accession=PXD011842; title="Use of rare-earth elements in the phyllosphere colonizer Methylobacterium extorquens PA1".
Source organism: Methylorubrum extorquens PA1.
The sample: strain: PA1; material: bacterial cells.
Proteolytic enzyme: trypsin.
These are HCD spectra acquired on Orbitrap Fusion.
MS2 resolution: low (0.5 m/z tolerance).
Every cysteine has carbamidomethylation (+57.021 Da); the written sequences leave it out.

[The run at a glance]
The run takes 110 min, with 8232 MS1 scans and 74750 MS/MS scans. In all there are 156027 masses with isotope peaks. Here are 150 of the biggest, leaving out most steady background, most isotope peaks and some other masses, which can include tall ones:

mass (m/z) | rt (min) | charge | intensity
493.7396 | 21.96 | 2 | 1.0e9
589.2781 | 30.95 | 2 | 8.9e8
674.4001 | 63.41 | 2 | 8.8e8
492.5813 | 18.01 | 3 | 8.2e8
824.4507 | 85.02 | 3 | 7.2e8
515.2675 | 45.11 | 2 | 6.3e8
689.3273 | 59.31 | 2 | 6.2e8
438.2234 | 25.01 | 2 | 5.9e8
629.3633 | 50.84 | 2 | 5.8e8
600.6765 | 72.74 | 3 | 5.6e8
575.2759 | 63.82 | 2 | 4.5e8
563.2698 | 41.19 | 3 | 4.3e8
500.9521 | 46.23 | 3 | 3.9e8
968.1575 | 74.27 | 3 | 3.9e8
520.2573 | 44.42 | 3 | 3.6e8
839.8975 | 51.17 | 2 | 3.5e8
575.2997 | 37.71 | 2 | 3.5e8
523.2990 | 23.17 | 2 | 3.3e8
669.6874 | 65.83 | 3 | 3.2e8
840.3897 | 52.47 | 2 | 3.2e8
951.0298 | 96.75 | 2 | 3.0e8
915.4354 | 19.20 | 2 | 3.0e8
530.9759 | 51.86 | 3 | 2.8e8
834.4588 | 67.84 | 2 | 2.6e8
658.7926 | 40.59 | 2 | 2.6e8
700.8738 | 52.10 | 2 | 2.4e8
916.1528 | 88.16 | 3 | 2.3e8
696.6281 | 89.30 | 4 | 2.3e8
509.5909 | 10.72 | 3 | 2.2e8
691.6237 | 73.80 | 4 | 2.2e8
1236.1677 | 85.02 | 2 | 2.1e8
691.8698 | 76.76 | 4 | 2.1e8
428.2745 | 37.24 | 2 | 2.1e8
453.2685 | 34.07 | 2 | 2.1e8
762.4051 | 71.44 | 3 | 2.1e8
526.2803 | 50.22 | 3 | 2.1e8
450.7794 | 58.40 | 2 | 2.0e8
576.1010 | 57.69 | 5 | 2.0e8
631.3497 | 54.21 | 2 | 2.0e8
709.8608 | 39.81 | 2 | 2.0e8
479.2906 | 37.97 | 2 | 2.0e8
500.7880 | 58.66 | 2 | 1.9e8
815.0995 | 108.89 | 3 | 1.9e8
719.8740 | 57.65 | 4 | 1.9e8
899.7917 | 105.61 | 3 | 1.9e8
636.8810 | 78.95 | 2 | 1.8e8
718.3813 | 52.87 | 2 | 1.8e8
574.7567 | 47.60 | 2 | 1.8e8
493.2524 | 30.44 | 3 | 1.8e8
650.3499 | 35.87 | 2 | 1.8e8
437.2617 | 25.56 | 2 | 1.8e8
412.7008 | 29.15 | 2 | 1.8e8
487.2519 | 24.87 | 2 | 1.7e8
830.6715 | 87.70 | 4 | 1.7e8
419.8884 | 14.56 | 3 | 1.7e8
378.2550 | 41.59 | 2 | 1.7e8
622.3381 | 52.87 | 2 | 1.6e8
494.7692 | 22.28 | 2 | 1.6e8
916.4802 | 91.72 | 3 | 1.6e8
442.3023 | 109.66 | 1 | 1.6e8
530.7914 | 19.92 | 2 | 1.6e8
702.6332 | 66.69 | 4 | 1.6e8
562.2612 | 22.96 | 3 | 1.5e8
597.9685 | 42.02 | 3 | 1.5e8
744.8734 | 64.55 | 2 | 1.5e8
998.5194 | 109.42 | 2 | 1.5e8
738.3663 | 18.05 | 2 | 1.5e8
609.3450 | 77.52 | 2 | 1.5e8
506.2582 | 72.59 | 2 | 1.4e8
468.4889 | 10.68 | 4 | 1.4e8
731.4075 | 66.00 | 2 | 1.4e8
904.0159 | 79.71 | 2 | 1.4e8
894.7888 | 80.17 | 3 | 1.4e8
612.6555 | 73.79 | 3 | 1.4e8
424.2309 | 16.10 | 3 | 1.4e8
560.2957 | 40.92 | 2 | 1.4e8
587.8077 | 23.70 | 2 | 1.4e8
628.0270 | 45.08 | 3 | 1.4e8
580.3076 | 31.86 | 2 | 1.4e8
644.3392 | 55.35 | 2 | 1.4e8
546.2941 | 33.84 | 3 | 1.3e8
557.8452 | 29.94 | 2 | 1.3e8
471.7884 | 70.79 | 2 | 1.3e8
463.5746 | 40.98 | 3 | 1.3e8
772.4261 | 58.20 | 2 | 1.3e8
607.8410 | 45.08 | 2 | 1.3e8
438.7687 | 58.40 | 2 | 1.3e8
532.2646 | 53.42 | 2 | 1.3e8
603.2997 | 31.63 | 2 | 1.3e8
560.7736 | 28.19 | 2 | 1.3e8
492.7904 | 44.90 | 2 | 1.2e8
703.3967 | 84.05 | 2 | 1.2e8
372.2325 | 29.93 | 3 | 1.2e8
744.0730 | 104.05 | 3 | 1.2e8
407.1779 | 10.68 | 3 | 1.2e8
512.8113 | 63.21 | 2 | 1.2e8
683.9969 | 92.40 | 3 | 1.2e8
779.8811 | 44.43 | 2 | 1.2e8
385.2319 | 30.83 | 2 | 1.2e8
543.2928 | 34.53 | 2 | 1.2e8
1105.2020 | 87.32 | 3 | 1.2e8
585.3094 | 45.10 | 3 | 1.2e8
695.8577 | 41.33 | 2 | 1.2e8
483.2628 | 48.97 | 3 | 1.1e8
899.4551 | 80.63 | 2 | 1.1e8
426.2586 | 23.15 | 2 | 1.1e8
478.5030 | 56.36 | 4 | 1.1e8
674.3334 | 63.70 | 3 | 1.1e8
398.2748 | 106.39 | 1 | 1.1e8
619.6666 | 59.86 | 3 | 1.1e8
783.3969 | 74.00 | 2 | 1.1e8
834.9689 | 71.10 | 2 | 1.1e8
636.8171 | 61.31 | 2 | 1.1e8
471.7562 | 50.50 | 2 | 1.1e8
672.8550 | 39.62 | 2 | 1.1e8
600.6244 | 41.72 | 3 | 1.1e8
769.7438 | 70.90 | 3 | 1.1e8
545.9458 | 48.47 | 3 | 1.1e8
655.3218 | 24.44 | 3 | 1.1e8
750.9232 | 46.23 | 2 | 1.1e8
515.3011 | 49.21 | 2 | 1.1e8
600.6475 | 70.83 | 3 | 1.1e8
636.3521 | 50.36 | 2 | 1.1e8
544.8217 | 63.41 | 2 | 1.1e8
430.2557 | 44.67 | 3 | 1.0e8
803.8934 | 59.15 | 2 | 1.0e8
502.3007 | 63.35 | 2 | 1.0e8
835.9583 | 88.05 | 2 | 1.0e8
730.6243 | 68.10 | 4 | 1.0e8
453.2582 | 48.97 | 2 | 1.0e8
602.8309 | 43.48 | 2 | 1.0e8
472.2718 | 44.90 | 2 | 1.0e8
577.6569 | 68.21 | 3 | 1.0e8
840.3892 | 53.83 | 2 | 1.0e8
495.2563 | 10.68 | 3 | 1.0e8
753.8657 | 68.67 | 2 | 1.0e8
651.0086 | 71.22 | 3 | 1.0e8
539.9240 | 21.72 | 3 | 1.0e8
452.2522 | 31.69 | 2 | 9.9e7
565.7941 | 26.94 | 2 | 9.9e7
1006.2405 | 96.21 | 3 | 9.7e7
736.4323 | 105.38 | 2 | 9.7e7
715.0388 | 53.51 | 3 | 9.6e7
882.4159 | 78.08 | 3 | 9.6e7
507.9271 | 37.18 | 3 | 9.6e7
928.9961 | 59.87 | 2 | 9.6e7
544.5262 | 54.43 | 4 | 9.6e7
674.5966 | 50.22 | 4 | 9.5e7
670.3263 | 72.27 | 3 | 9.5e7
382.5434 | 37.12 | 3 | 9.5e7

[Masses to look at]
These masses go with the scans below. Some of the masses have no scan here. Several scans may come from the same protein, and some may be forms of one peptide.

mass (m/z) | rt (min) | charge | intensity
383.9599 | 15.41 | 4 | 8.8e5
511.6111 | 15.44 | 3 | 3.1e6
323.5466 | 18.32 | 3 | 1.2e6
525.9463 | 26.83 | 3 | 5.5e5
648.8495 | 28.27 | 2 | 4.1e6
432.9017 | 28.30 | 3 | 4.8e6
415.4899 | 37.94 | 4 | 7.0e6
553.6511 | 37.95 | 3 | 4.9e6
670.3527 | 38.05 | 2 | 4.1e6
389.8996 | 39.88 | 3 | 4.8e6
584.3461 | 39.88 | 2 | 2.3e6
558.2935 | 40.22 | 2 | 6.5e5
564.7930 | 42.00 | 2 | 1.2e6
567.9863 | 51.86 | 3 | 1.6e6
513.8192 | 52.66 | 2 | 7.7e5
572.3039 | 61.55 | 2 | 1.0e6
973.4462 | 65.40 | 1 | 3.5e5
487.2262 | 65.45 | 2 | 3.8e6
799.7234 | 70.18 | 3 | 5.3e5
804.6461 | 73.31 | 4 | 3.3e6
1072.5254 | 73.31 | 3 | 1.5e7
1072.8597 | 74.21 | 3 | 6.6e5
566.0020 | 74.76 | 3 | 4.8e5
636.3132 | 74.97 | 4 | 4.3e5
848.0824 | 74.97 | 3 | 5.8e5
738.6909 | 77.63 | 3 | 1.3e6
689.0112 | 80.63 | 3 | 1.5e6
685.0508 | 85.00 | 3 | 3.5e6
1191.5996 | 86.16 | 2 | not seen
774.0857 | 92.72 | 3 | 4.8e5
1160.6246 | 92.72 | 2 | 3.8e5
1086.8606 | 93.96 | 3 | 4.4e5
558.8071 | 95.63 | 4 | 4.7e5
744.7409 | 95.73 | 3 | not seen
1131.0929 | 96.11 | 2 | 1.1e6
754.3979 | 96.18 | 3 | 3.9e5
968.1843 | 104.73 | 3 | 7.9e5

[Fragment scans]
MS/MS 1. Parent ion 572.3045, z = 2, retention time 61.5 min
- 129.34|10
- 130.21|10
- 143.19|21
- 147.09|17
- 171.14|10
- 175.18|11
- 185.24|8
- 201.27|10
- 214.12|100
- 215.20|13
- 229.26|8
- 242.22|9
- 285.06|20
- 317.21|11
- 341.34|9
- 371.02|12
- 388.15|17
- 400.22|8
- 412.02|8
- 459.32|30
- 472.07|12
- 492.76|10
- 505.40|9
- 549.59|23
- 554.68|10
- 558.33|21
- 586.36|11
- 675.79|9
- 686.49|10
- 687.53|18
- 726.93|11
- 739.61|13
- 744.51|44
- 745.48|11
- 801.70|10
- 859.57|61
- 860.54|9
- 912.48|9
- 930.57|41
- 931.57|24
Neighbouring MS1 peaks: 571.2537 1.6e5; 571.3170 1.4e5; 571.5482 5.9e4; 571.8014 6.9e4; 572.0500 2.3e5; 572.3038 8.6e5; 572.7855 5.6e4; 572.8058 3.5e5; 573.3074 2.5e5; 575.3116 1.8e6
Assignments:
mz,ion
147.09,y1
317.21,y3
388.15,y4
459.32,y5
558.33,y6
687.53,y7
744.51,y8
859.57,y9
930.57,y10
214.12,b2
285.06,b3
400.22,b4
586.36,b6
242.22,y2-H2O
912.48,y10-H2O
745.48,y8 M+1
860.54,y9 M+1
931.57,y10 M+1
Rank 1: [+43.0058]-GIADGEVAAGIK
Assignment confidence: 85%
Alternative assignments: none
Protein: Cytoplasmic protein (BK022_14780, A0A1S1P308, Methylorubrum extorquens)

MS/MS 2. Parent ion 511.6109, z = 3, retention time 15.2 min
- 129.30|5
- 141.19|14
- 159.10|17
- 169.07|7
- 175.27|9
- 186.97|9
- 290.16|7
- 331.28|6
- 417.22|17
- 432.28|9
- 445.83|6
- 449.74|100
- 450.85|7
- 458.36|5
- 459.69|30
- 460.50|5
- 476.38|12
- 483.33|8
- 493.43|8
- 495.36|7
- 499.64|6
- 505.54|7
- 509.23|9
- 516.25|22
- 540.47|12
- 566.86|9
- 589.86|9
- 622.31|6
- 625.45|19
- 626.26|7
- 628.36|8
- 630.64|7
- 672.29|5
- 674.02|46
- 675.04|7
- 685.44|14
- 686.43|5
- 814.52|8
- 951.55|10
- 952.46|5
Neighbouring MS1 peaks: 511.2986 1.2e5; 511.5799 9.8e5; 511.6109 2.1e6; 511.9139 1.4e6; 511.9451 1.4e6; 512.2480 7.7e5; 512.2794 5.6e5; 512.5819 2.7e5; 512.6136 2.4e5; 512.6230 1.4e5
Assignments:
mz,ion
175.27,y1
331.28,y3
432.28,y4
628.36,y6
685.44,y7
814.52,y8
951.55,y9
476.38,y9^2+
540.47,y10^2+
589.86,y11^2+
625.45,y12^2+
674.02,y13^2+
449.74,y13^3+
186.97,b2
630.64,b13^2+
169.07,b2-H2O
159.10,a2
686.43,y7 M+1
952.46,y9 M+1
Rank 1: GEPAVKHEGPVTGVR
Assignment confidence: 99%
Alternative assignments: none
Protein: Ribonuclease E (rne, B7KYL2, Methylorubrum extorquens)

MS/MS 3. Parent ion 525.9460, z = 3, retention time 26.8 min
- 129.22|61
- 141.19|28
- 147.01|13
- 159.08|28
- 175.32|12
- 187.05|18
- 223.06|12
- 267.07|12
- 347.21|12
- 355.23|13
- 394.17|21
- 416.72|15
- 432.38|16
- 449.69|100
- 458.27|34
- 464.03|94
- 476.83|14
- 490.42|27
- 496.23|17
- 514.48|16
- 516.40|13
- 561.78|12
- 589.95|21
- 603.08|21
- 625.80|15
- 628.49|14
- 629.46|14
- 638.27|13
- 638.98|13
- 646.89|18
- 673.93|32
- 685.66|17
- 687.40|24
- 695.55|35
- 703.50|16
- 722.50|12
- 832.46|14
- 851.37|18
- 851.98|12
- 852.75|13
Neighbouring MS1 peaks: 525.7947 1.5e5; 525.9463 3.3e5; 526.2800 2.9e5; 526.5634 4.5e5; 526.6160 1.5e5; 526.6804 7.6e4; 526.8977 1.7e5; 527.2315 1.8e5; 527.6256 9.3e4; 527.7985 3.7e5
Compared with scan 2, the neutral mass is about 43.01 Da heavier. The peaks in common include scan 2's b2, y1, y4, y6 and y7. Moved by the same mass, divided by the ion's charge: that scan's y12^2+ to 646.89, y13^2+ to 695.55, y13^3+ to 464.03.
Assignments:
mz,ion
175.32,y1
432.38,y4
628.49,y6
685.66,y7
646.89,y12^2+
695.55,y13^2+
464.03,y13^3+
187.05,b2
355.23,b4
514.48,y5-NH3 or b10-H2O^2+
Rank 1: GEPAVK[+43.0058]HEGPVTGVR
Assignment confidence: 75%
Alternative assignments: none
Protein: Ribonuclease E (rne, B7KYL2, Methylorubrum extorquens), if the peptide is right

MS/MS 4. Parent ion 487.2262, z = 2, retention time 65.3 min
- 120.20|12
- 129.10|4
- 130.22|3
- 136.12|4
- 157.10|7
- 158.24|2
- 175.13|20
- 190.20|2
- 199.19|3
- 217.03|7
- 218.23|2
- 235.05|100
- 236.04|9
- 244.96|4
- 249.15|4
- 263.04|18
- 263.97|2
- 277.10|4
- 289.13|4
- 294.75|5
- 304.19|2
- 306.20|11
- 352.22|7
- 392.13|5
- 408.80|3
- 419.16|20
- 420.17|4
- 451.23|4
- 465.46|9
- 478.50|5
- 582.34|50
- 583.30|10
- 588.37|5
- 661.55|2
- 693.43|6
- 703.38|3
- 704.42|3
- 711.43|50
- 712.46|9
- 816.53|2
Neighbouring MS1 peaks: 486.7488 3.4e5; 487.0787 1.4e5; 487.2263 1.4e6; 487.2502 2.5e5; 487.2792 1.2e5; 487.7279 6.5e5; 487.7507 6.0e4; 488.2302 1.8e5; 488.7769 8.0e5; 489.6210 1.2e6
Assignments:
mz,ion
175.13,y1
306.20,y2
419.16,y3
582.34,y4
711.43,y5
263.04,b2
392.13,b3
157.10,y1-H2O
289.13,y2-NH3
693.43,y5-H2O
235.05,a2
120.20,imm. F
136.12,imm. Y
420.17,y3 M+1
583.30,y4 M+1
712.46,y5 M+1
Rank 1: DFEYLMR
Assignment confidence: 99%
Alternative assignments: none
Protein: Ribonuclease E (rne, B7KYL2, Methylorubrum extorquens)

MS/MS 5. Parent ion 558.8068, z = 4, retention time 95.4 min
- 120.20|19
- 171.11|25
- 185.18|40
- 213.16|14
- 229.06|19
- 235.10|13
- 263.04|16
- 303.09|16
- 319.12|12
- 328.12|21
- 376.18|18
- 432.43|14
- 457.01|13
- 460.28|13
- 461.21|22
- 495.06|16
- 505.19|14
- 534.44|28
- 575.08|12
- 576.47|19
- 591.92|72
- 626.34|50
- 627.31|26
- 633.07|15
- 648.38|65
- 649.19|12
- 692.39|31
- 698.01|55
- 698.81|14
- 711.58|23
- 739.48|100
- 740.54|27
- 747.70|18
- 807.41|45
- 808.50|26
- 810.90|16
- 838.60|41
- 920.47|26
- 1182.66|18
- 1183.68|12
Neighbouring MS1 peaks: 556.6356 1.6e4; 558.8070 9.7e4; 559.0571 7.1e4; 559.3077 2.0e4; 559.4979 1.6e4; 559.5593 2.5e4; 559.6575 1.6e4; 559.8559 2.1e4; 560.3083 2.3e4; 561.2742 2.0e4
Assignments:
mz,ion
432.43,y3
692.39,y5
807.41,y6
920.47,y7
534.44,y8^2+
1182.66,y9
591.92,y9^2+
648.38,y10^2+
698.01,y11^2+
747.70,y12^2+
626.34,b6
739.48,b7
838.60,b8
120.20,imm. F
627.31,b6 M+1
740.54,b7 M+1
808.50,y6 M+1
1183.68,y9 M+1
Rank 1: LRDLAGLVVIDFIDMEEKR
Assignment confidence: 99%
Alternative assignments: none
Protein: Ribonuclease E (rne, B7KYL2, Methylorubrum extorquens)

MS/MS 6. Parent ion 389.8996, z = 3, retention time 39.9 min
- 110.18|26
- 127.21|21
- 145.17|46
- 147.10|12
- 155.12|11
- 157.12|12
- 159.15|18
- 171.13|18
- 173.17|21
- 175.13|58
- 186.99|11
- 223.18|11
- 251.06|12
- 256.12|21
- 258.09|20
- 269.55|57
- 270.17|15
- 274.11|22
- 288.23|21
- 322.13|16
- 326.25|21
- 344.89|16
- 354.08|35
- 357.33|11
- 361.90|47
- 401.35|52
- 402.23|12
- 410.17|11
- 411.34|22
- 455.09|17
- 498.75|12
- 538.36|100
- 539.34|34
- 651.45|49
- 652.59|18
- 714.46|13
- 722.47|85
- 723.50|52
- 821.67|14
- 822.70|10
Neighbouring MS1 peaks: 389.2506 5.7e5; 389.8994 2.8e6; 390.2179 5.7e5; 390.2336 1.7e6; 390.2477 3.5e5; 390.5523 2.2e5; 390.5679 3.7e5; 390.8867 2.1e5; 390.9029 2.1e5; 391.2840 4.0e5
Assignments:
mz,ion
175.13,y1
288.23,y2
401.35,y3
538.36,y4
651.45,y5
326.25,y5^2+
722.47,y6
361.90,y6^2+
821.67,y7
411.34,y7^2+
455.09,y8^2+
498.75,y9^2+
173.17,b2
157.12,y1-H2O
155.12,b2-H2O
145.17,a2
270.17,y2-H2O or y4^2+
110.18,imm. H
402.23,y3 M+1
539.34,y4 M+1
652.59,y5 M+1
723.50,y6 M+1
Rank 1: ATSSVALHILR
Assignment confidence: 99%
Alternative assignments: none
Protein: Ribonuclease E (rne, B7KYL2, Methylorubrum extorquens)

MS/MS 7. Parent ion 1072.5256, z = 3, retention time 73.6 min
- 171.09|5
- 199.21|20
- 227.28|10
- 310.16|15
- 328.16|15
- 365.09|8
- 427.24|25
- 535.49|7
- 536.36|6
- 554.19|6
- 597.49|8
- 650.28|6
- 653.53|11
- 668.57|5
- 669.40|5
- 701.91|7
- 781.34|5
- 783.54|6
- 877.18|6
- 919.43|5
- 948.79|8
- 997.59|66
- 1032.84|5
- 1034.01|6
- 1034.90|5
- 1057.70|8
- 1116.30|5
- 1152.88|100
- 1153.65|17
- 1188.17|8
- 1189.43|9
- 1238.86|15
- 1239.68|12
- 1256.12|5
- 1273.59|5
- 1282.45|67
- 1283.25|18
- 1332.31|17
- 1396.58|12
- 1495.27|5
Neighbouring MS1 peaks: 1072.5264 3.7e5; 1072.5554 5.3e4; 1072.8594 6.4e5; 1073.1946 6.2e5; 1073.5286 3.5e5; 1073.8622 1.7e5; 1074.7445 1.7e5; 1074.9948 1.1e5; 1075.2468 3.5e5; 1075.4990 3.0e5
Assignments:
mz,ion
365.09,y3
535.49,y5
650.28,y6
997.59,y17^2+
1152.88,y21^2+
1188.17,y22^2+
1238.86,y23^2+
1282.45,y24^2+
1396.58,y26^2+
1495.27,y28^2+
227.28,b2
554.19,b5
653.53,b6
199.21,a2
Rank 1: LLPTEVSTAPAAAEREEEEEDLNADAVFAK
Assignment confidence: 90%
Alternative assignments: none
Protein: Cytoplasmic protein (BK022_14780, A0A1S1P308, Methylorubrum extorquens)

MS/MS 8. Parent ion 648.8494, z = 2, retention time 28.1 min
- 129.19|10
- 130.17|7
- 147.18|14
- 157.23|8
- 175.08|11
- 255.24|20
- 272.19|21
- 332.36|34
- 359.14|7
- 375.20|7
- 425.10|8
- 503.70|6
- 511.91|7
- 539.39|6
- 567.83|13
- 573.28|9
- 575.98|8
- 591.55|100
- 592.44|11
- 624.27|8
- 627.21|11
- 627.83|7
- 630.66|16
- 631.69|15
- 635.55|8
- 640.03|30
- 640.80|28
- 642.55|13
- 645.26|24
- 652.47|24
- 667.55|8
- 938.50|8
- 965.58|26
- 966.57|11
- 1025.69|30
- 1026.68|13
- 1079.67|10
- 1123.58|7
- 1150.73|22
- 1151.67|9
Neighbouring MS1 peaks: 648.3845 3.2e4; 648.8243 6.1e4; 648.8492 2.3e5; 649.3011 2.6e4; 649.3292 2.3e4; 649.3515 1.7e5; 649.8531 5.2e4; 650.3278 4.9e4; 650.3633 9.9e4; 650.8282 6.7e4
Assignments:
mz,ion
147.18,y1
332.36,y4
645.26,y7
1025.69,y11
591.55,y12^2+
272.19,b2
539.39,b5
652.47,b6
965.58,b9
511.91,b10^2+
1079.67,b11
1150.73,b12
575.98,b12^2+
129.19,y1-H2O
255.24,b2-NH3
640.03,prec-H2O^2+
966.57,b9 M+1
1026.68,y11 M+1
1151.67,b12 M+1
Rank 1: DRPAVLPTDGGAK
Assignment confidence: 99%
Alternative assignments: none
Protein: Cytoplasmic protein (BK022_14780, A0A1S1P308, Methylorubrum extorquens)

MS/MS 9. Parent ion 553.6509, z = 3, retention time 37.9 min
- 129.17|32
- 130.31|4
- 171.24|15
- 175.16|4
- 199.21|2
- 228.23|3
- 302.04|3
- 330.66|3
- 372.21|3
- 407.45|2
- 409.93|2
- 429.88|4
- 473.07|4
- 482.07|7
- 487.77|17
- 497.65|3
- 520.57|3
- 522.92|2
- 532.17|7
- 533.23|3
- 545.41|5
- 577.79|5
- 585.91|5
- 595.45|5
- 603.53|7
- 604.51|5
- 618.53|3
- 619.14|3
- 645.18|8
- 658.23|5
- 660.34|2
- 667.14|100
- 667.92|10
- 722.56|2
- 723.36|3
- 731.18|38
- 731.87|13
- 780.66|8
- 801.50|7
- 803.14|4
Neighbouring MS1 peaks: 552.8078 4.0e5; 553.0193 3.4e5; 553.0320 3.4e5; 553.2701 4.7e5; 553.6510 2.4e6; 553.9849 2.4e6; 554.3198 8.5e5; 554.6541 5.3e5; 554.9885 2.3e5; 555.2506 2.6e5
Assignments:
mz,ion
175.16,y1
603.53,y5
801.50,y7
618.53,y10^2+
667.14,y11^2+
731.18,y12^2+
487.77,y12^3+
780.66,y13^2+
199.21,b2
429.88,b7^2+
228.23,y2-H2O
171.24,a2
Rank 1: VVKPYRDPTPIFAR
Assignment confidence: 99%
Alternative assignments: none
Protein: Ribonuclease E (rne, B7KYL2, Methylorubrum extorquens)

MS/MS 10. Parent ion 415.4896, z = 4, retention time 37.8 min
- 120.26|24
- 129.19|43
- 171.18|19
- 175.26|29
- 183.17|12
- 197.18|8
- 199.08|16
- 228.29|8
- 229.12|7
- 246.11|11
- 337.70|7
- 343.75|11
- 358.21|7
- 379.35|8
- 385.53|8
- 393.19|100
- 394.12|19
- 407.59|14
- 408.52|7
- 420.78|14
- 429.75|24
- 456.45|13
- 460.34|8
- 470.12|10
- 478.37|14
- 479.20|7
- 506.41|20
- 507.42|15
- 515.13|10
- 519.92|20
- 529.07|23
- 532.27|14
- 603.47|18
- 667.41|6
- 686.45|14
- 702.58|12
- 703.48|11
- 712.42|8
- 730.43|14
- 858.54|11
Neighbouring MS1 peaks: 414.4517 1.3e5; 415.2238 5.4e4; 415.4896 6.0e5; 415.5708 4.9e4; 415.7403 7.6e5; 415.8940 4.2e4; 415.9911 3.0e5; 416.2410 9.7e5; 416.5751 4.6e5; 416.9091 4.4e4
The same neutral mass as scan 9, at another charge and at about the same time. Shared peaks include scan 9's b2, b7^2+, y1 and y5.
Assignments:
mz,ion
175.26,y1
246.11,y2
393.19,y3
197.18,y3^2+
506.41,y4
603.47,y5
199.08,b2
858.54,b7
429.75,b7^2+
478.37,b8^2+
529.07,b9^2+
385.53,b10^3+
228.29,y2-H2O
686.45,y6-H2O
420.78,b7-H2O^2+
519.92,b9-H2O^2+
171.18,a2
120.26,imm. F
394.12,y3 M+1
Rank 1: VVKPYRDPTPIFAR
Assignment confidence: 99%
Alternative assignments: none
Protein: Ribonuclease E (rne, B7KYL2, Methylorubrum extorquens)

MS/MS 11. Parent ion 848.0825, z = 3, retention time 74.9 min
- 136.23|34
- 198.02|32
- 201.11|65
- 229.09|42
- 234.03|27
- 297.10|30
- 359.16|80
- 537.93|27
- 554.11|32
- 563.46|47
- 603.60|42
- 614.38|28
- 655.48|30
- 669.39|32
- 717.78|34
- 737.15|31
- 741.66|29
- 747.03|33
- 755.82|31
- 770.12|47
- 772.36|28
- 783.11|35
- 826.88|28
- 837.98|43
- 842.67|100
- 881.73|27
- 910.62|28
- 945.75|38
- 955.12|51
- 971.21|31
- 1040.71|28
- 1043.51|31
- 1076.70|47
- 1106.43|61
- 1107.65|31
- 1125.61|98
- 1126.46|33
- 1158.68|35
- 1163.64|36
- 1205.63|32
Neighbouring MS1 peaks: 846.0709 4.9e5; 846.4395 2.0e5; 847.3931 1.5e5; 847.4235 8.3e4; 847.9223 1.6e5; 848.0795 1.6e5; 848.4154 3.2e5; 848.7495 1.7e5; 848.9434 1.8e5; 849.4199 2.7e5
Assignments:
mz,ion
737.15,y6
1125.61,y10
563.46,y10^2+
669.39,y12^2+
955.12,y17^2+
717.78,y19^3+
229.09,b2
1106.43,b9
554.11,b9^2+
1205.63,b10
603.60,b10^2+
201.11,a2
772.36,y20^3+ or b14-H2O^2+
136.23,imm. Y
1126.46,y10 M+1
Rank 1: DLYNKDLDEVLVSGEDAYREAK
Assignment confidence: 90%
Alternative assignments: none
Protein: Ribonuclease E (rne, B7KYL2, Methylorubrum extorquens)

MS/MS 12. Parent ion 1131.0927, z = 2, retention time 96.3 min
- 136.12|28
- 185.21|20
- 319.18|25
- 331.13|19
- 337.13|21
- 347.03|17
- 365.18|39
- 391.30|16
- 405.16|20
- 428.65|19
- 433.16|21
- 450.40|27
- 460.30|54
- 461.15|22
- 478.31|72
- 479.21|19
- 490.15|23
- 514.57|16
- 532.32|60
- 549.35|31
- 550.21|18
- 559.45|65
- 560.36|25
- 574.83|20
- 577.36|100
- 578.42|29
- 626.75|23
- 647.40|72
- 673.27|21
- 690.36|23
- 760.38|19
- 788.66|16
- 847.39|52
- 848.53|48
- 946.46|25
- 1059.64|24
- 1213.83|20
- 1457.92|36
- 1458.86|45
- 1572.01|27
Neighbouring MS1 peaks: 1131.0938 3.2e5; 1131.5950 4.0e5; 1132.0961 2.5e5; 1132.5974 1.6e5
Assignments:
mz,ion
319.18,y3
433.16,y4
532.32,y5
647.40,y6
760.38,y7
847.39,y8
946.46,y9
1059.64,y10
1457.92,y14
1572.01,y15
365.18,b4
478.31,b5
577.36,b6
690.36,b7
460.30,b5-H2O
559.45,b6-H2O
337.13,a4
450.40,a5
549.35,a6
136.12,imm. Y
461.15,b5-H2O M+1
479.21,b5 M+1
560.36,b6-H2O M+1
578.42,b6 M+1
Rank 1: SGGYLVINPTEALVSIDVNSGR
Assignment confidence: 99%
Alternative assignments: none
Protein: Ribonuclease E (rne, B7KYL2, Methylorubrum extorquens)

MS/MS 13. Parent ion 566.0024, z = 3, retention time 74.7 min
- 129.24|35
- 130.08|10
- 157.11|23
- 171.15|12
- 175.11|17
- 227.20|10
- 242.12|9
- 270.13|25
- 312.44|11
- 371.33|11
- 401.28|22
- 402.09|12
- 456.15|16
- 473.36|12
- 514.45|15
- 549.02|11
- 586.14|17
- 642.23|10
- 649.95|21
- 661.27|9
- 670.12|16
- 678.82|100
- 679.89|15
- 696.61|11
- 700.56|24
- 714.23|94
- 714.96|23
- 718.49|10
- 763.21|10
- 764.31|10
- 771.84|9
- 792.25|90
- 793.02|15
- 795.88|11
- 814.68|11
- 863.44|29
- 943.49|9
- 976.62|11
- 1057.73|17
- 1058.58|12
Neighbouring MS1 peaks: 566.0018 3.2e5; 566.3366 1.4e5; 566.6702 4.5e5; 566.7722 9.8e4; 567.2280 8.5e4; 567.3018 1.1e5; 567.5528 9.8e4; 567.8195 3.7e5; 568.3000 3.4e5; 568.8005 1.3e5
Assignments:
mz,ion
175.11,y1
401.28,y3
514.45,y4
700.56,y5
814.68,y6
1057.73,y8
586.14,y9^2+
649.95,y11^2+
678.82,y12^2+
714.23,y13^2+
792.25,y15^2+
171.15,b2
157.11,y1-H2O
242.12,a3
270.13,b3 or y2-H2O
1058.58,y8 M+1
Rank 1: LGVAGGALDKNWILLR
Assignment confidence: 99%
Alternative assignments: none
Protein: Putative ABC transporter subunit A (abcA, P71506, Methylorubrum extorquens)

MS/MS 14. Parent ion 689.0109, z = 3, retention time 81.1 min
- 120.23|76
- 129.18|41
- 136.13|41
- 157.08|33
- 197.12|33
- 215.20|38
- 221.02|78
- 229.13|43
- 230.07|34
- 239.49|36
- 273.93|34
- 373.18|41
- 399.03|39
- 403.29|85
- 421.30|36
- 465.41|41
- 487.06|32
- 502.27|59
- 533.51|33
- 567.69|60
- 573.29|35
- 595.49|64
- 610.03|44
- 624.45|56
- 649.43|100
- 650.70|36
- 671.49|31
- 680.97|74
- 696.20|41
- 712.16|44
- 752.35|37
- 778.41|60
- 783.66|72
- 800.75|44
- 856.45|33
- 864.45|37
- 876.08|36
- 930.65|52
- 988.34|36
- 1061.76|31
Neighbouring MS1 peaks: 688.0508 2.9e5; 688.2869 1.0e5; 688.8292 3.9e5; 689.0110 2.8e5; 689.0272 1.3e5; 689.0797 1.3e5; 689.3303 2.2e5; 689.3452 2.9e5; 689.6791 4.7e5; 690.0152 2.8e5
Assignments:
mz,ion
595.49,y5
783.66,y7
930.65,y8
1061.76,y9
624.45,y11^2+
680.97,y12^2+
221.02,b2
120.23,imm. F
136.13,imm. Y
Rank 1: YGVEQQLDAMFSTHVALR
Assignment confidence: 99%
Alternative assignments: none
Protein: Ribonuclease E (rne, B7KYL2, Methylorubrum extorquens)

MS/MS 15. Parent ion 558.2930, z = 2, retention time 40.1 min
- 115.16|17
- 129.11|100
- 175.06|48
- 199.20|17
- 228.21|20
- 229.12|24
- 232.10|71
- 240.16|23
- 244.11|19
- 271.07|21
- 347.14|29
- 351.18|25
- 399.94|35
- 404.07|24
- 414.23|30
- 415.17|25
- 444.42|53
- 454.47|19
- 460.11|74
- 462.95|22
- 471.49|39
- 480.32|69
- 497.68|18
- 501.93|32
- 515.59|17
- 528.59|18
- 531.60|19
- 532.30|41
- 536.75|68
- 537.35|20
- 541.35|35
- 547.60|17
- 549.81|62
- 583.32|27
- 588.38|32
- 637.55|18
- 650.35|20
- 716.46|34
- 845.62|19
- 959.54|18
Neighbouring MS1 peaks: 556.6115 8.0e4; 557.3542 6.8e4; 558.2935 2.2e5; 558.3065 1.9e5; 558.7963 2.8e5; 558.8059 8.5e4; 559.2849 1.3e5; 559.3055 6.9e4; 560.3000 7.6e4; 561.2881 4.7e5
Assignments:
mz,ion
175.06,y1
404.07,y3
532.30,y4
716.46,y6
845.62,y7
959.54,y8
480.32,y8^2+
271.07,b2
399.94,b3
129.11,a1
Rank 1: [+43.0058]-LNEALKNDR
Assignment confidence: 90%
Alternative assignments: none
Protein: Ribonuclease E (rne, B7KYL2, Methylorubrum extorquens)

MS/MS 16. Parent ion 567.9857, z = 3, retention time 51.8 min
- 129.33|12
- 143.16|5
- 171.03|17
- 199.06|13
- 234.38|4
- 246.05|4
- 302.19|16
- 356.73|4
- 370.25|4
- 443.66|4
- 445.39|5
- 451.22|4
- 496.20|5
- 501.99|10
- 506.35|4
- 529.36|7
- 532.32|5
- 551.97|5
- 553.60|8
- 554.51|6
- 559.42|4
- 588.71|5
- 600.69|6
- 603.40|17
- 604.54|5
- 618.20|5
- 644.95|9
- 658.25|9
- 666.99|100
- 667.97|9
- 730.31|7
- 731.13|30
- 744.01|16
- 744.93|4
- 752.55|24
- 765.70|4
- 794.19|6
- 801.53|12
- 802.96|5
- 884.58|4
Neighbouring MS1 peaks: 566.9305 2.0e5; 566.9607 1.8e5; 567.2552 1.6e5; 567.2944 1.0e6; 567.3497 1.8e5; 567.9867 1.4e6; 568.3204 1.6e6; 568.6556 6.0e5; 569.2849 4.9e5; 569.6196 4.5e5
Assignments:
mz,ion
246.05,y2
506.35,y4
603.40,y5
302.19,y5^2+
801.53,y7
666.99,y11^2+
752.55,y12^2+
501.99,y12^3+
199.06,b2
370.25,b3
234.38,b4^2+
451.22,b7^2+
171.03,a2
658.25,y11-H2O^2+ or y11-NH3^2+
604.54,y5 M+1
Rank 1: VVK[+43.0058]PYRDPTPIFAR
Assignment confidence: 45%
Alternative assignments: [+43.0058]-VVKPYRDPTPIFAR (40%)
Protein: Ribonuclease E (rne, B7KYL2, Methylorubrum extorquens)

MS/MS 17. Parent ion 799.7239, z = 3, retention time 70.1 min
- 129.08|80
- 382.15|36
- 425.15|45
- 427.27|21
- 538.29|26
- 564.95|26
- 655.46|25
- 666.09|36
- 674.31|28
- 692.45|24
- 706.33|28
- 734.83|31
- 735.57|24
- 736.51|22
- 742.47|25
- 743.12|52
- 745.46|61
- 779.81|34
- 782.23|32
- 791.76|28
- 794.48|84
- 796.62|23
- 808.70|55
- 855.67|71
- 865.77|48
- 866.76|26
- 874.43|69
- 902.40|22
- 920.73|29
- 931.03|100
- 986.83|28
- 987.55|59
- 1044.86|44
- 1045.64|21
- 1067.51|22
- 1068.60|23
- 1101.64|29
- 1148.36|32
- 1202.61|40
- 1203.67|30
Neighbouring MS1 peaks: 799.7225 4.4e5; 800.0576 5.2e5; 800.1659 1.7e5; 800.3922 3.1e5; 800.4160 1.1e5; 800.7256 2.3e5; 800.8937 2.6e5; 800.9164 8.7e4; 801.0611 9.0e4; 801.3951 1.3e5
Assignments: none
Rank 1: none found

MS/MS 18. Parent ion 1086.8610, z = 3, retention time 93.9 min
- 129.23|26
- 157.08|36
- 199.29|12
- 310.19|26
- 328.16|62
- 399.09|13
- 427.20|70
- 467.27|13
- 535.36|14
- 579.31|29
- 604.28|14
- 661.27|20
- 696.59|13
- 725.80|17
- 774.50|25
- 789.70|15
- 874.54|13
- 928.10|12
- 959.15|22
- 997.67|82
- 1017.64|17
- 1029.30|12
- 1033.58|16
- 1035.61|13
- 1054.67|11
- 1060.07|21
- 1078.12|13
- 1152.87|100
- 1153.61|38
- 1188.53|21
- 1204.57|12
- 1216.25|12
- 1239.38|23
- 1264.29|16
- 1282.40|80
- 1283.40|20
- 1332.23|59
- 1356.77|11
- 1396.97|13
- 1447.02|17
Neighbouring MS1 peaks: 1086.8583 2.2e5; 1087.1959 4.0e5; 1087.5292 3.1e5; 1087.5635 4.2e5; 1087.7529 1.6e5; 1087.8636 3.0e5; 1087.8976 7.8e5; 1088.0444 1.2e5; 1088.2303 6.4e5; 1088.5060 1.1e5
Assignments:
mz,ion
535.36,y5
661.27,y12^2+
725.80,y13^2+
997.67,y17^2+
1152.87,y21^2+
1188.53,y22^2+
1282.40,y24^2+
1447.02,y27^2+
157.08,b1
696.59,b6
579.31,b5-H2O
129.23,a1 or y1-H2O
Rank 1: [+43.0058]-LLPTEVSTAPAAAEREEEEEDLNADAVFAK
Assignment confidence: 40%
Alternative assignments: none
Protein: Cytoplasmic protein (BK022_14780, A0A1S1P308, Methylorubrum extorquens), if the peptide is right

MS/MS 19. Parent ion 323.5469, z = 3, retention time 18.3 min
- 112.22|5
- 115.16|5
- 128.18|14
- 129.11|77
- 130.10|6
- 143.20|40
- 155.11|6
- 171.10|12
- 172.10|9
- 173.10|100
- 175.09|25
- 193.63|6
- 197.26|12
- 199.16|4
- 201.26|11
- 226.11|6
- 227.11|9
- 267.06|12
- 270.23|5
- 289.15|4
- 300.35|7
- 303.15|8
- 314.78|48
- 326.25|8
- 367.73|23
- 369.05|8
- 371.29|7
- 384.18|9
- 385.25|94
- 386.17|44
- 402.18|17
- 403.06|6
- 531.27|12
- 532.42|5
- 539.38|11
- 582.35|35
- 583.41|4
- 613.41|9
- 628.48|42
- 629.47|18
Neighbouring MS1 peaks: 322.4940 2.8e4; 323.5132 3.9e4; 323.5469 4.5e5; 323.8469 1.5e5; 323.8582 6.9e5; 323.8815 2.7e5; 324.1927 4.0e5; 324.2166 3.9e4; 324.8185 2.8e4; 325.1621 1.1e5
Assignments:
mz,ion
175.09,y1
303.15,y2
402.18,y3
531.27,y4
628.48,y5
314.78,y5^2+
371.29,y6^2+
171.10,b3^2+
384.18,y3-H2O
385.25,y3-NH3
403.06,y3 M+1
532.42,y4 M+1
629.47,y5 M+1
Rank 1: VKLPEVKR
Assignment confidence: 95%
Alternative assignments: none
Protein: Cytoplasmic protein (BK022_14780, A0A1S1P308, Methylorubrum extorquens)

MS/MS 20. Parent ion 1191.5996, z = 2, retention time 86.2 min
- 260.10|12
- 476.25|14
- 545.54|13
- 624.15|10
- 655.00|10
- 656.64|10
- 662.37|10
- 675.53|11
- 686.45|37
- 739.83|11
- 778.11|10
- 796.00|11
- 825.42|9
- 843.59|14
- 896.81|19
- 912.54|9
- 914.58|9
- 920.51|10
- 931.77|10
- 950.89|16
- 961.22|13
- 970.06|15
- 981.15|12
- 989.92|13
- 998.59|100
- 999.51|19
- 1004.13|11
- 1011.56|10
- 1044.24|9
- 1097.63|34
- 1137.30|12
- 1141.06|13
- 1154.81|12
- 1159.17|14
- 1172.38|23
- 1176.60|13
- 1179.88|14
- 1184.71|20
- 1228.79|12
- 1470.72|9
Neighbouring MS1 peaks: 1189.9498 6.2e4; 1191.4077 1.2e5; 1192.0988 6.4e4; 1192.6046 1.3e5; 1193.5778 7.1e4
Assignments:
mz,ion
260.10,y2
476.25,y4
686.45,y6
998.59,y10
1097.63,y11
1228.79,y12
1154.81,b11
999.51,y10 M+1
Rank 1: FSPYSTTEGALMVPAGSPITDLK
Assignment confidence: 90%
Alternative assignments: none
Protein: Putative ABC transporter subunit A (abcA, P71506, Methylorubrum extorquens)

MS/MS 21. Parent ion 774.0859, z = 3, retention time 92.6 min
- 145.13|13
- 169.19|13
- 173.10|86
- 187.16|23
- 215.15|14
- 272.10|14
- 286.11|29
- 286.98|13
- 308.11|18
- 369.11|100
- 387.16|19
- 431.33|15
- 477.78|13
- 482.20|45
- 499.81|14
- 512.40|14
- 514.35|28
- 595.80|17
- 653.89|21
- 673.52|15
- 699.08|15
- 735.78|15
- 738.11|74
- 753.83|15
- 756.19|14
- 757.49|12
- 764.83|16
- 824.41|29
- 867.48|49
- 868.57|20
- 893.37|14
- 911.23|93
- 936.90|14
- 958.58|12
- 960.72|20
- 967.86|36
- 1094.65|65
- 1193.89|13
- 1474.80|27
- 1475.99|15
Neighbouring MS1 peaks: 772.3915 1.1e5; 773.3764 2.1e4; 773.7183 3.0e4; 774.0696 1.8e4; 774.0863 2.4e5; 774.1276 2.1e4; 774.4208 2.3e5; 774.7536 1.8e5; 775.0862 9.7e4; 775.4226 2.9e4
Assignments:
mz,ion
673.52,y6
1094.65,y9
653.89,y11^2+
1474.80,y13
738.11,y13^2+
867.48,y16^2+
911.23,y17^2+
967.86,y18^2+
173.10,b1
286.11,b2
387.16,b3
512.40,y4-NH3
958.58,y18-H2O^2+
369.11,b3-H2O
482.20,b4-H2O
145.13,a1
824.41,b15^2+ or y15^2+
1475.99,y13 M+1
Rank 1: [+43.0058]-ELTLSSTAPALVYEEGSLIKR
Assignment confidence: 90%
Alternative assignments: none
Protein: Ribonuclease E (rne, B7KYL2, Methylorubrum extorquens)

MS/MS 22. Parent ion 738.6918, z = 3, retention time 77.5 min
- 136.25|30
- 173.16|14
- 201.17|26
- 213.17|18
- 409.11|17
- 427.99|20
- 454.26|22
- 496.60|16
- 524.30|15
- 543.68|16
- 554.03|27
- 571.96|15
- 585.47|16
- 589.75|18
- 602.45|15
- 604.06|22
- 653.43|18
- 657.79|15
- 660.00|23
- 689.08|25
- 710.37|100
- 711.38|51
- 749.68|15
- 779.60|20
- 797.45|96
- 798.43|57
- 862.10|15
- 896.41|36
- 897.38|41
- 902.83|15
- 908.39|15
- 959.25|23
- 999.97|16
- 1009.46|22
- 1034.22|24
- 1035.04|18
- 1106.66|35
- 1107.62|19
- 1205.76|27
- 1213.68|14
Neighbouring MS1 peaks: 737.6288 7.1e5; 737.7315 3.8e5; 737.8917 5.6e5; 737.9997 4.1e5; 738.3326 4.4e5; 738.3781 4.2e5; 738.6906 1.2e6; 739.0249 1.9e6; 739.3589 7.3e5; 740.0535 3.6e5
Against scan 11, this peptide measures about 328.17 Da lighter. Shared peaks include scan 11's b9, b9^2+ and b10. Shifted by that mass: that scan's y6 to 409.11 (y3 here), y10 to 797.45 (y7 here).
Assignments:
mz,ion
409.11,y3
524.30,y4
653.43,y5
710.37,y6
797.45,y7
896.41,y8
1009.46,y9
749.68,b6
1106.66,b9
554.03,b9^2+
1205.76,b10
660.00,b11^2+
201.17,a2
136.25,imm. Y
711.38,y6 M+1
798.43,y7 M+1
1107.62,b9 M+1
Rank 1: DLYNKDLDEVLVSGEDAYR
Assignment confidence: 99%
Alternative assignments: none
Protein: Ribonuclease E (rne, B7KYL2, Methylorubrum extorquens)

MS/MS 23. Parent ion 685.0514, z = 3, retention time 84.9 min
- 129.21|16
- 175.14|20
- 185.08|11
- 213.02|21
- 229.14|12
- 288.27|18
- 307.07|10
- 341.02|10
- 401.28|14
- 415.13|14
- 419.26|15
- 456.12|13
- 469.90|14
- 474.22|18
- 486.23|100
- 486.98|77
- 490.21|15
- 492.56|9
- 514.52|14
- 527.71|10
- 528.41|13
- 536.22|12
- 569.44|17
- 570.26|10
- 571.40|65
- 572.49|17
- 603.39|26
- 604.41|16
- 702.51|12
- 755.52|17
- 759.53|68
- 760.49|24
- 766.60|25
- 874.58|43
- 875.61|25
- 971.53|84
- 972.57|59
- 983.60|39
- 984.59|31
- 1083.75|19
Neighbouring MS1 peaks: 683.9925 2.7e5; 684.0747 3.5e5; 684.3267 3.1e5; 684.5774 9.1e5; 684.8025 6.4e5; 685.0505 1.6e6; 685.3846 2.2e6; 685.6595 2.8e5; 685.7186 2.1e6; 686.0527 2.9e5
Assignments:
mz,ion
175.14,y1
288.27,y2
401.28,y3
514.52,y4
571.40,y5
702.51,y6
759.53,y7
874.58,y8
971.53,y9
486.23,y9^2+
536.22,y10^2+
569.44,b5
755.52,b7
983.60,b9
492.56,b9^2+
572.49,y5 M+1
760.49,y7 M+1
875.61,y8 M+1
972.57,y9 M+1
984.59,b9 M+1
Rank 1: LKEVVADLDVPDGMGIILR
Assignment confidence: 99%
Alternative assignments: none
Protein: Ribonuclease E (rne, B7KYL2, Methylorubrum extorquens)

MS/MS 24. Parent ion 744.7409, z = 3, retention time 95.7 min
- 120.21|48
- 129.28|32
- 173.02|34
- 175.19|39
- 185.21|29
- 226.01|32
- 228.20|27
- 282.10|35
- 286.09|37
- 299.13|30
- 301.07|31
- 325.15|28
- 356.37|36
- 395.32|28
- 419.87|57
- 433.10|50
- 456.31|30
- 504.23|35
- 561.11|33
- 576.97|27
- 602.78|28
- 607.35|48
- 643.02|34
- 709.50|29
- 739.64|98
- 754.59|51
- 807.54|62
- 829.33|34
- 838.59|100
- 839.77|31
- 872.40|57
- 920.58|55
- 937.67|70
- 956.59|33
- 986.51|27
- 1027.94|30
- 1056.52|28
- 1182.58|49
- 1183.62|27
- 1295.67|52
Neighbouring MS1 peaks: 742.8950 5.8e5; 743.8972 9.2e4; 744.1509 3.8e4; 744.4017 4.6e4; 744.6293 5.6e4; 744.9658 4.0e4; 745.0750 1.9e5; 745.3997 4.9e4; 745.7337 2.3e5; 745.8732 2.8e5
Same neutral mass as scan 5, in a different charge state and at about the same time. Recurring here: that scan's b7, b8, y6, y7 and y9.
Assignments:
mz,ion
175.19,y1
807.54,y6
920.58,y7
1182.58,y9
1295.67,y10
739.64,b7
838.59,b8
419.87,b8^2+
937.67,b9
956.59,b17-H2O^2+
395.32,y9^3+ or y6-H2O^2+
120.21,imm. F
839.77,b8 M+1
1183.62,y9 M+1
Rank 1: LRDLAGLVVIDFIDMEEKR
Assignment confidence: 90%
Alternative assignments: none
Protein: Ribonuclease E (rne, B7KYL2, Methylorubrum extorquens)

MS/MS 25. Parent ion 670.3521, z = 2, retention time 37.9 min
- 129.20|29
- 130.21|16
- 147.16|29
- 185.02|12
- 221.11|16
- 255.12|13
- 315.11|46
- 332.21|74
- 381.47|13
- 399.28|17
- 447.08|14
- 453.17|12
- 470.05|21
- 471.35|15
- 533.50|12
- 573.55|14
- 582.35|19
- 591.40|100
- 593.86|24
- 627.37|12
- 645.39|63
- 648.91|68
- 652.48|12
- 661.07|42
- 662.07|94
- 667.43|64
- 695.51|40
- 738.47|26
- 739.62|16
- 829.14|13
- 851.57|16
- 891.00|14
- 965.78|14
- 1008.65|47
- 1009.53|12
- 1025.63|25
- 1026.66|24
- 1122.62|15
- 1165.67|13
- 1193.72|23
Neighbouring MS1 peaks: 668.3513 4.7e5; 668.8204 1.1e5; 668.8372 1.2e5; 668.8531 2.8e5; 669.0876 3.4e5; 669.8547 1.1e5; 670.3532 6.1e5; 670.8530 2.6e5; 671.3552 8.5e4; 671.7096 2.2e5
Assignments:
mz,ion
147.16,y1
332.21,y4
645.39,y7
1025.63,y11
591.40,y12^2+
315.11,b2
582.35,b5
695.51,b6
1008.65,b9
533.50,b10^2+
1122.62,b11
1193.72,b12
129.20,y1-H2O
627.37,y7-H2O
1165.67,a12
661.07,prec-H2O^2+
1009.53,b9 M+1
Rank 1: [+43.0058]-DRPAVLPTDGGAK
Assignment confidence: 35%
Alternative assignments: none
Protein: Cytoplasmic protein (BK022_14780, A0A1S1P308, Methylorubrum extorquens), if the peptide is right

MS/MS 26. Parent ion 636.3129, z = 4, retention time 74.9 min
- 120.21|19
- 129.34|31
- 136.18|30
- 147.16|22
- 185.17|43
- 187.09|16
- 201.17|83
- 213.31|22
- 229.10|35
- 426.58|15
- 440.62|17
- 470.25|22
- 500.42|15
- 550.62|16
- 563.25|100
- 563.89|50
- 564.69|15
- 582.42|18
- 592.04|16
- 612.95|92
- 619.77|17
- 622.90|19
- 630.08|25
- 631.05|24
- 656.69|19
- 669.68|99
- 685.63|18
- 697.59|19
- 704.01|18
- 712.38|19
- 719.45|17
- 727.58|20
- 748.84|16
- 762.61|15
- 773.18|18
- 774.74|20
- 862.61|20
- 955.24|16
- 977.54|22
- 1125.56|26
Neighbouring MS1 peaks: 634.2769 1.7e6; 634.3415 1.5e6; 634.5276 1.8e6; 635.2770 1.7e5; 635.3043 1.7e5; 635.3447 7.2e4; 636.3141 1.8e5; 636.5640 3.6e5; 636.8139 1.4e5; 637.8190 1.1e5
Same neutral mass as scan 11, in a different charge state and at about the same time. The peaks in common include scan 11's b2, y10, y10^2+, y12^2+ and y17^2+.
Assignments:
mz,ion
147.16,y1
1125.56,y10
563.25,y10^2+
612.95,y11^2+
669.68,y12^2+
955.24,y17^2+
229.10,b2
862.61,b7
977.54,b8
201.17,a2
136.18,imm. Y
Rank 1: DLYNKDLDEVLVSGEDAYREAK
Assignment confidence: 90%
Alternative assignments: none
Protein: Ribonuclease E (rne, B7KYL2, Methylorubrum extorquens)

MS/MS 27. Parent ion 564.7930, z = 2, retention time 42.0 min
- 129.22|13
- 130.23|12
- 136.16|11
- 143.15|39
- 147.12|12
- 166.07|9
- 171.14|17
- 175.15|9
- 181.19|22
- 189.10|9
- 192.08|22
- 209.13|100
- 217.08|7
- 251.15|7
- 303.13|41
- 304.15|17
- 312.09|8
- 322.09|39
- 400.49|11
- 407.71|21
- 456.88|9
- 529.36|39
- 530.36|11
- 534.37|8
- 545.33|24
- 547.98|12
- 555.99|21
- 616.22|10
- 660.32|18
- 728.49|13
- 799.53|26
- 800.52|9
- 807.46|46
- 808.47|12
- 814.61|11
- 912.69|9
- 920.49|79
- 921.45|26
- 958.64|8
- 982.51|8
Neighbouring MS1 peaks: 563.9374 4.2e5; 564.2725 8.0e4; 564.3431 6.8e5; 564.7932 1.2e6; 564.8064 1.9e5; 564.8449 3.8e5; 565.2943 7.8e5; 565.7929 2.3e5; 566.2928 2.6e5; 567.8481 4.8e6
Assignments:
mz,ion
175.15,y1
303.13,y2
545.33,y4
660.32,y5
807.46,y6
920.49,y7
529.36,y8^2+
209.13,b2
322.09,b3
192.08,b2-NH3
181.19,a2
555.99,prec-H2O^2+
808.47,y6 M+1
921.45,y7 M+1
Rank 1: AHLFDLEQR
Assignment confidence: 99%
Alternative assignments: none
Protein: Ribonuclease E (rne, B7KYL2, Methylorubrum extorquens)

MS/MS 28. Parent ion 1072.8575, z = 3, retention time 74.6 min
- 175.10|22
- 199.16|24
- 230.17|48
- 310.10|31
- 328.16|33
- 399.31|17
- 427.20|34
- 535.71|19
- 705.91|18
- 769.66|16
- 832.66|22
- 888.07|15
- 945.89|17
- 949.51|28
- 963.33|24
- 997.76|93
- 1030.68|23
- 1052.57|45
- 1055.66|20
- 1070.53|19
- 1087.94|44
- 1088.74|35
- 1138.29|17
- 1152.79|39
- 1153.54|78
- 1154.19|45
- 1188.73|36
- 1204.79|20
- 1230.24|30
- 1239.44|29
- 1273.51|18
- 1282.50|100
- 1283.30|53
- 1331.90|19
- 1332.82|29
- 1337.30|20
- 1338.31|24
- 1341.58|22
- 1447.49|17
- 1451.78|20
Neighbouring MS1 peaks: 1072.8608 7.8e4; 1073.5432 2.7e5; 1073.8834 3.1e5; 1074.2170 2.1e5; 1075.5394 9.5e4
Assignments:
mz,ion
949.51,y9
1451.78,y13
1152.79,y21^2+
1188.73,y22^2+
1282.50,y24^2+
1331.90,y25^2+
1447.49,y27^2+
1341.58,b25^2+
1230.24,y23-H2O^2+
1273.51,y24-H2O^2+
1204.79,b13-H2O
199.16,a2
997.76,y28^3+ or y17^2+
1239.44,y23^2+ or b23-H2O^2+
Rank 1: LLPTEVSTAPAAAEREEEEEDLN[+0.9840]ADAVFAK
Assignment confidence: 75%
Alternative assignments: none
Protein: Cytoplasmic protein (BK022_14780, A0A1S1P308, Methylorubrum extorquens), if the peptide is right

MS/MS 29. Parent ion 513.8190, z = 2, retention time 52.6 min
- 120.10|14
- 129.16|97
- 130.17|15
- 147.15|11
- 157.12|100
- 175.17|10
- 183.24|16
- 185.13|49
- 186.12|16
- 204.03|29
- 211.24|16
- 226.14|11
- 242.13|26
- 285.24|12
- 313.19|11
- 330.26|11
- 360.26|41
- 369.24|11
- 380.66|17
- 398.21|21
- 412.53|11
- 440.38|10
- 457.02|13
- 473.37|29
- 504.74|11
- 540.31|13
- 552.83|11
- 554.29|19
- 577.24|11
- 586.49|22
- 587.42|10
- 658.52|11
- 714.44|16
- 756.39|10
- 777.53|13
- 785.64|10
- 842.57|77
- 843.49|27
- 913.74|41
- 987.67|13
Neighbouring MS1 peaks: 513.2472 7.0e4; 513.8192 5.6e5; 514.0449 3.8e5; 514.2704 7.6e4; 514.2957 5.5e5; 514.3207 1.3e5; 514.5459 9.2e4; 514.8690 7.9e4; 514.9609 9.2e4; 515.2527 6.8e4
Assignments:
mz,ion
147.15,y1
204.03,y2
360.26,y4
473.37,y5
586.49,y6
714.44,y7
785.64,y8
842.57,y9
913.74,y10
185.13,b2
242.13,b3
313.19,b4
554.29,b6
129.16,y1-H2O
157.12,a2
285.24,a4 or y3-H2O
504.74,prec-H2O^2+
587.42,y6 M+1
843.49,y9 M+1
Rank 1: LAGAQLLGVGK
Assignment confidence: 99%
Alternative assignments: none
Protein: Putative ABC transporter subunit A (abcA, P71506, Methylorubrum extorquens)

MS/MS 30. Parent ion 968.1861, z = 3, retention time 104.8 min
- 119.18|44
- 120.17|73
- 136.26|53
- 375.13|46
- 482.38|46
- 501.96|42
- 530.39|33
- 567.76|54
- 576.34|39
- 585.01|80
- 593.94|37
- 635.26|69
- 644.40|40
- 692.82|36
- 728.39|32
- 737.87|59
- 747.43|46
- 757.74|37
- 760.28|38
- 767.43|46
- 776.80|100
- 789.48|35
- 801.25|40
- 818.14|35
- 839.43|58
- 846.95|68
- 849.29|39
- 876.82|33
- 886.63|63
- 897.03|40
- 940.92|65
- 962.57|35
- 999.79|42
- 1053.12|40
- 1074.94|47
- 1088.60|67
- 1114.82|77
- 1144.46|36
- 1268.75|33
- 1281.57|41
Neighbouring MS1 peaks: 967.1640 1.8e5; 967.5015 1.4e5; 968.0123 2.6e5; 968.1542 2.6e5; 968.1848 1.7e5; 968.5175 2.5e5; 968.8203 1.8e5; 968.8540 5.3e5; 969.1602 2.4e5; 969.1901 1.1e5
Assignments:
mz,ion
644.40,y6
757.74,y7
886.63,y8
999.79,y9
1268.75,y12
728.39,y14^2+
776.80,y15^2+
839.43,b7
501.96,b8^2+
818.14,b14^2+
962.57,prec-H2O^3+
120.17,imm. F
136.26,imm. Y
Rank 1: MERPLLVYTTFPDAPTALEIGEALVR
Assignment confidence: 90%
Alternative assignments: none
Protein: Divalent-cation tolerance protein CutA (KEC54_03015, A0AAX3WJ15, Methylorubrum extorquens)

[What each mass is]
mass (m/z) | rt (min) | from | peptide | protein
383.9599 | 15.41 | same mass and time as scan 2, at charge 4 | GEPAVKHEGPVTGVR | rne
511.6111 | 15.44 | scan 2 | GEPAVKHEGPVTGVR | rne
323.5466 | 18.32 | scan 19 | VKLPEVKR | Cytoplasmic protein (A0A1S1P308)
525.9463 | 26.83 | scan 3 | GEPAVK[+43.0058]HEGPVTGVR (uncertain) | rne, if the peptide is right
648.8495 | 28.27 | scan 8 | DRPAVLPTDGGAK | Cytoplasmic protein (A0A1S1P308)
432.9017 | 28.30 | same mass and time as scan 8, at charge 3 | DRPAVLPTDGGAK | Cytoplasmic protein (A0A1S1P308)
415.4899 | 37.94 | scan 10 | VVKPYRDPTPIFAR | rne
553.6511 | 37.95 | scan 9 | VVKPYRDPTPIFAR | rne
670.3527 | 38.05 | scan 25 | [+43.0058]-DRPAVLPTDGGAK (only a guess) | Cytoplasmic protein (A0A1S1P308), if the peptide is right
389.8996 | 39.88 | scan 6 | ATSSVALHILR | rne
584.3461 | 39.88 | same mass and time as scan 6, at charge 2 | ATSSVALHILR | rne
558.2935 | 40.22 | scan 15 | [+43.0058]-LNEALKNDR | rne
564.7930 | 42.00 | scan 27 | AHLFDLEQR | rne
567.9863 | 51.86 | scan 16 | VVK[+43.0058]PYRDPTPIFAR (site uncertain) | rne
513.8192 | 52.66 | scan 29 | LAGAQLLGVGK | abcA
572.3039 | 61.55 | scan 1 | [+43.0058]-GIADGEVAAGIK | Cytoplasmic protein (A0A1S1P308)
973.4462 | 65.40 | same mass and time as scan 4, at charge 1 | DFEYLMR | rne
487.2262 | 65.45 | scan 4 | DFEYLMR | rne
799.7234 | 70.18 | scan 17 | no label | -
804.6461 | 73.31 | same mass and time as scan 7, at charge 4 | LLPTEVSTAPAAAEREEEEEDLNADAVFAK | Cytoplasmic protein (A0A1S1P308)
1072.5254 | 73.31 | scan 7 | LLPTEVSTAPAAAEREEEEEDLNADAVFAK | Cytoplasmic protein (A0A1S1P308)
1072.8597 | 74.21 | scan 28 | LLPTEVSTAPAAAEREEEEEDLN[+0.9840]ADAVFAK (uncertain) | Cytoplasmic protein (A0A1S1P308), if the peptide is right
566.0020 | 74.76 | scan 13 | LGVAGGALDKNWILLR | abcA
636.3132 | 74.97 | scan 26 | DLYNKDLDEVLVSGEDAYREAK | rne
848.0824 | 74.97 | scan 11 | DLYNKDLDEVLVSGEDAYREAK | rne
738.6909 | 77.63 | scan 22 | DLYNKDLDEVLVSGEDAYR | rne
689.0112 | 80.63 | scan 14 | YGVEQQLDAMFSTHVALR | rne
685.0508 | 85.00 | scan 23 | LKEVVADLDVPDGMGIILR | rne
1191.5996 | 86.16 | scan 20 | FSPYSTTEGALMVPAGSPITDLK | abcA
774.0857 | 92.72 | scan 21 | [+43.0058]-ELTLSSTAPALVYEEGSLIKR | rne
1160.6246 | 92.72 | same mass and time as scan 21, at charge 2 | [+43.0058]-ELTLSSTAPALVYEEGSLIKR | rne
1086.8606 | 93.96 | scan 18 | [+43.0058]-LLPTEVSTAPAAAEREEEEEDLNADAVFAK (only a guess) | Cytoplasmic protein (A0A1S1P308), if the peptide is right
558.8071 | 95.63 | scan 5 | LRDLAGLVVIDFIDMEEKR | rne
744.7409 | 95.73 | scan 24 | LRDLAGLVVIDFIDMEEKR | rne
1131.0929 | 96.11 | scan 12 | SGGYLVINPTEALVSIDVNSGR | rne
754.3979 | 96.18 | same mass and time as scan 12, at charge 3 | SGGYLVINPTEALVSIDVNSGR | rne
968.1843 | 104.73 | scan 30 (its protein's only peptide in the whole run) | MERPLLVYTTFPDAPTALEIGEALVR | Divalent-cation tolerance protein CutA (A0AAX3WJ15) (rests on one peptide)

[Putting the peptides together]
- Scans 1, 7, 8 and 19: 4 peptides of Cytoplasmic protein (BK022_14780, A0A1S1P308, Methylorubrum extorquens). These scans cover residues 39-50, 83-90 and 176-218 of its 232 residues. Scans 18, 25 and 28 may belong here too.
- Scans 2, 4, 5, 6, 9, 10, 11, 12, 14, 15, 16, 21, 22, 23, 24, 26 and 27: 13 peptides of Ribonuclease E (rne, B7KYL2, Methylorubrum extorquens). These scans cover residues 420-438, 452-458, 465-485, 489-510, 523-576, 604-622, 631-639, 683-693, 725-733 and 757-771 of its 1046 residues. Scan 3 may belong here too.
- Scans 13, 20 and 29: 3 peptides of Putative ABC transporter subunit A (abcA, P71506, Methylorubrum extorquens). These scans cover residues 104-126, 133-148 and 307-317 of its 331 residues.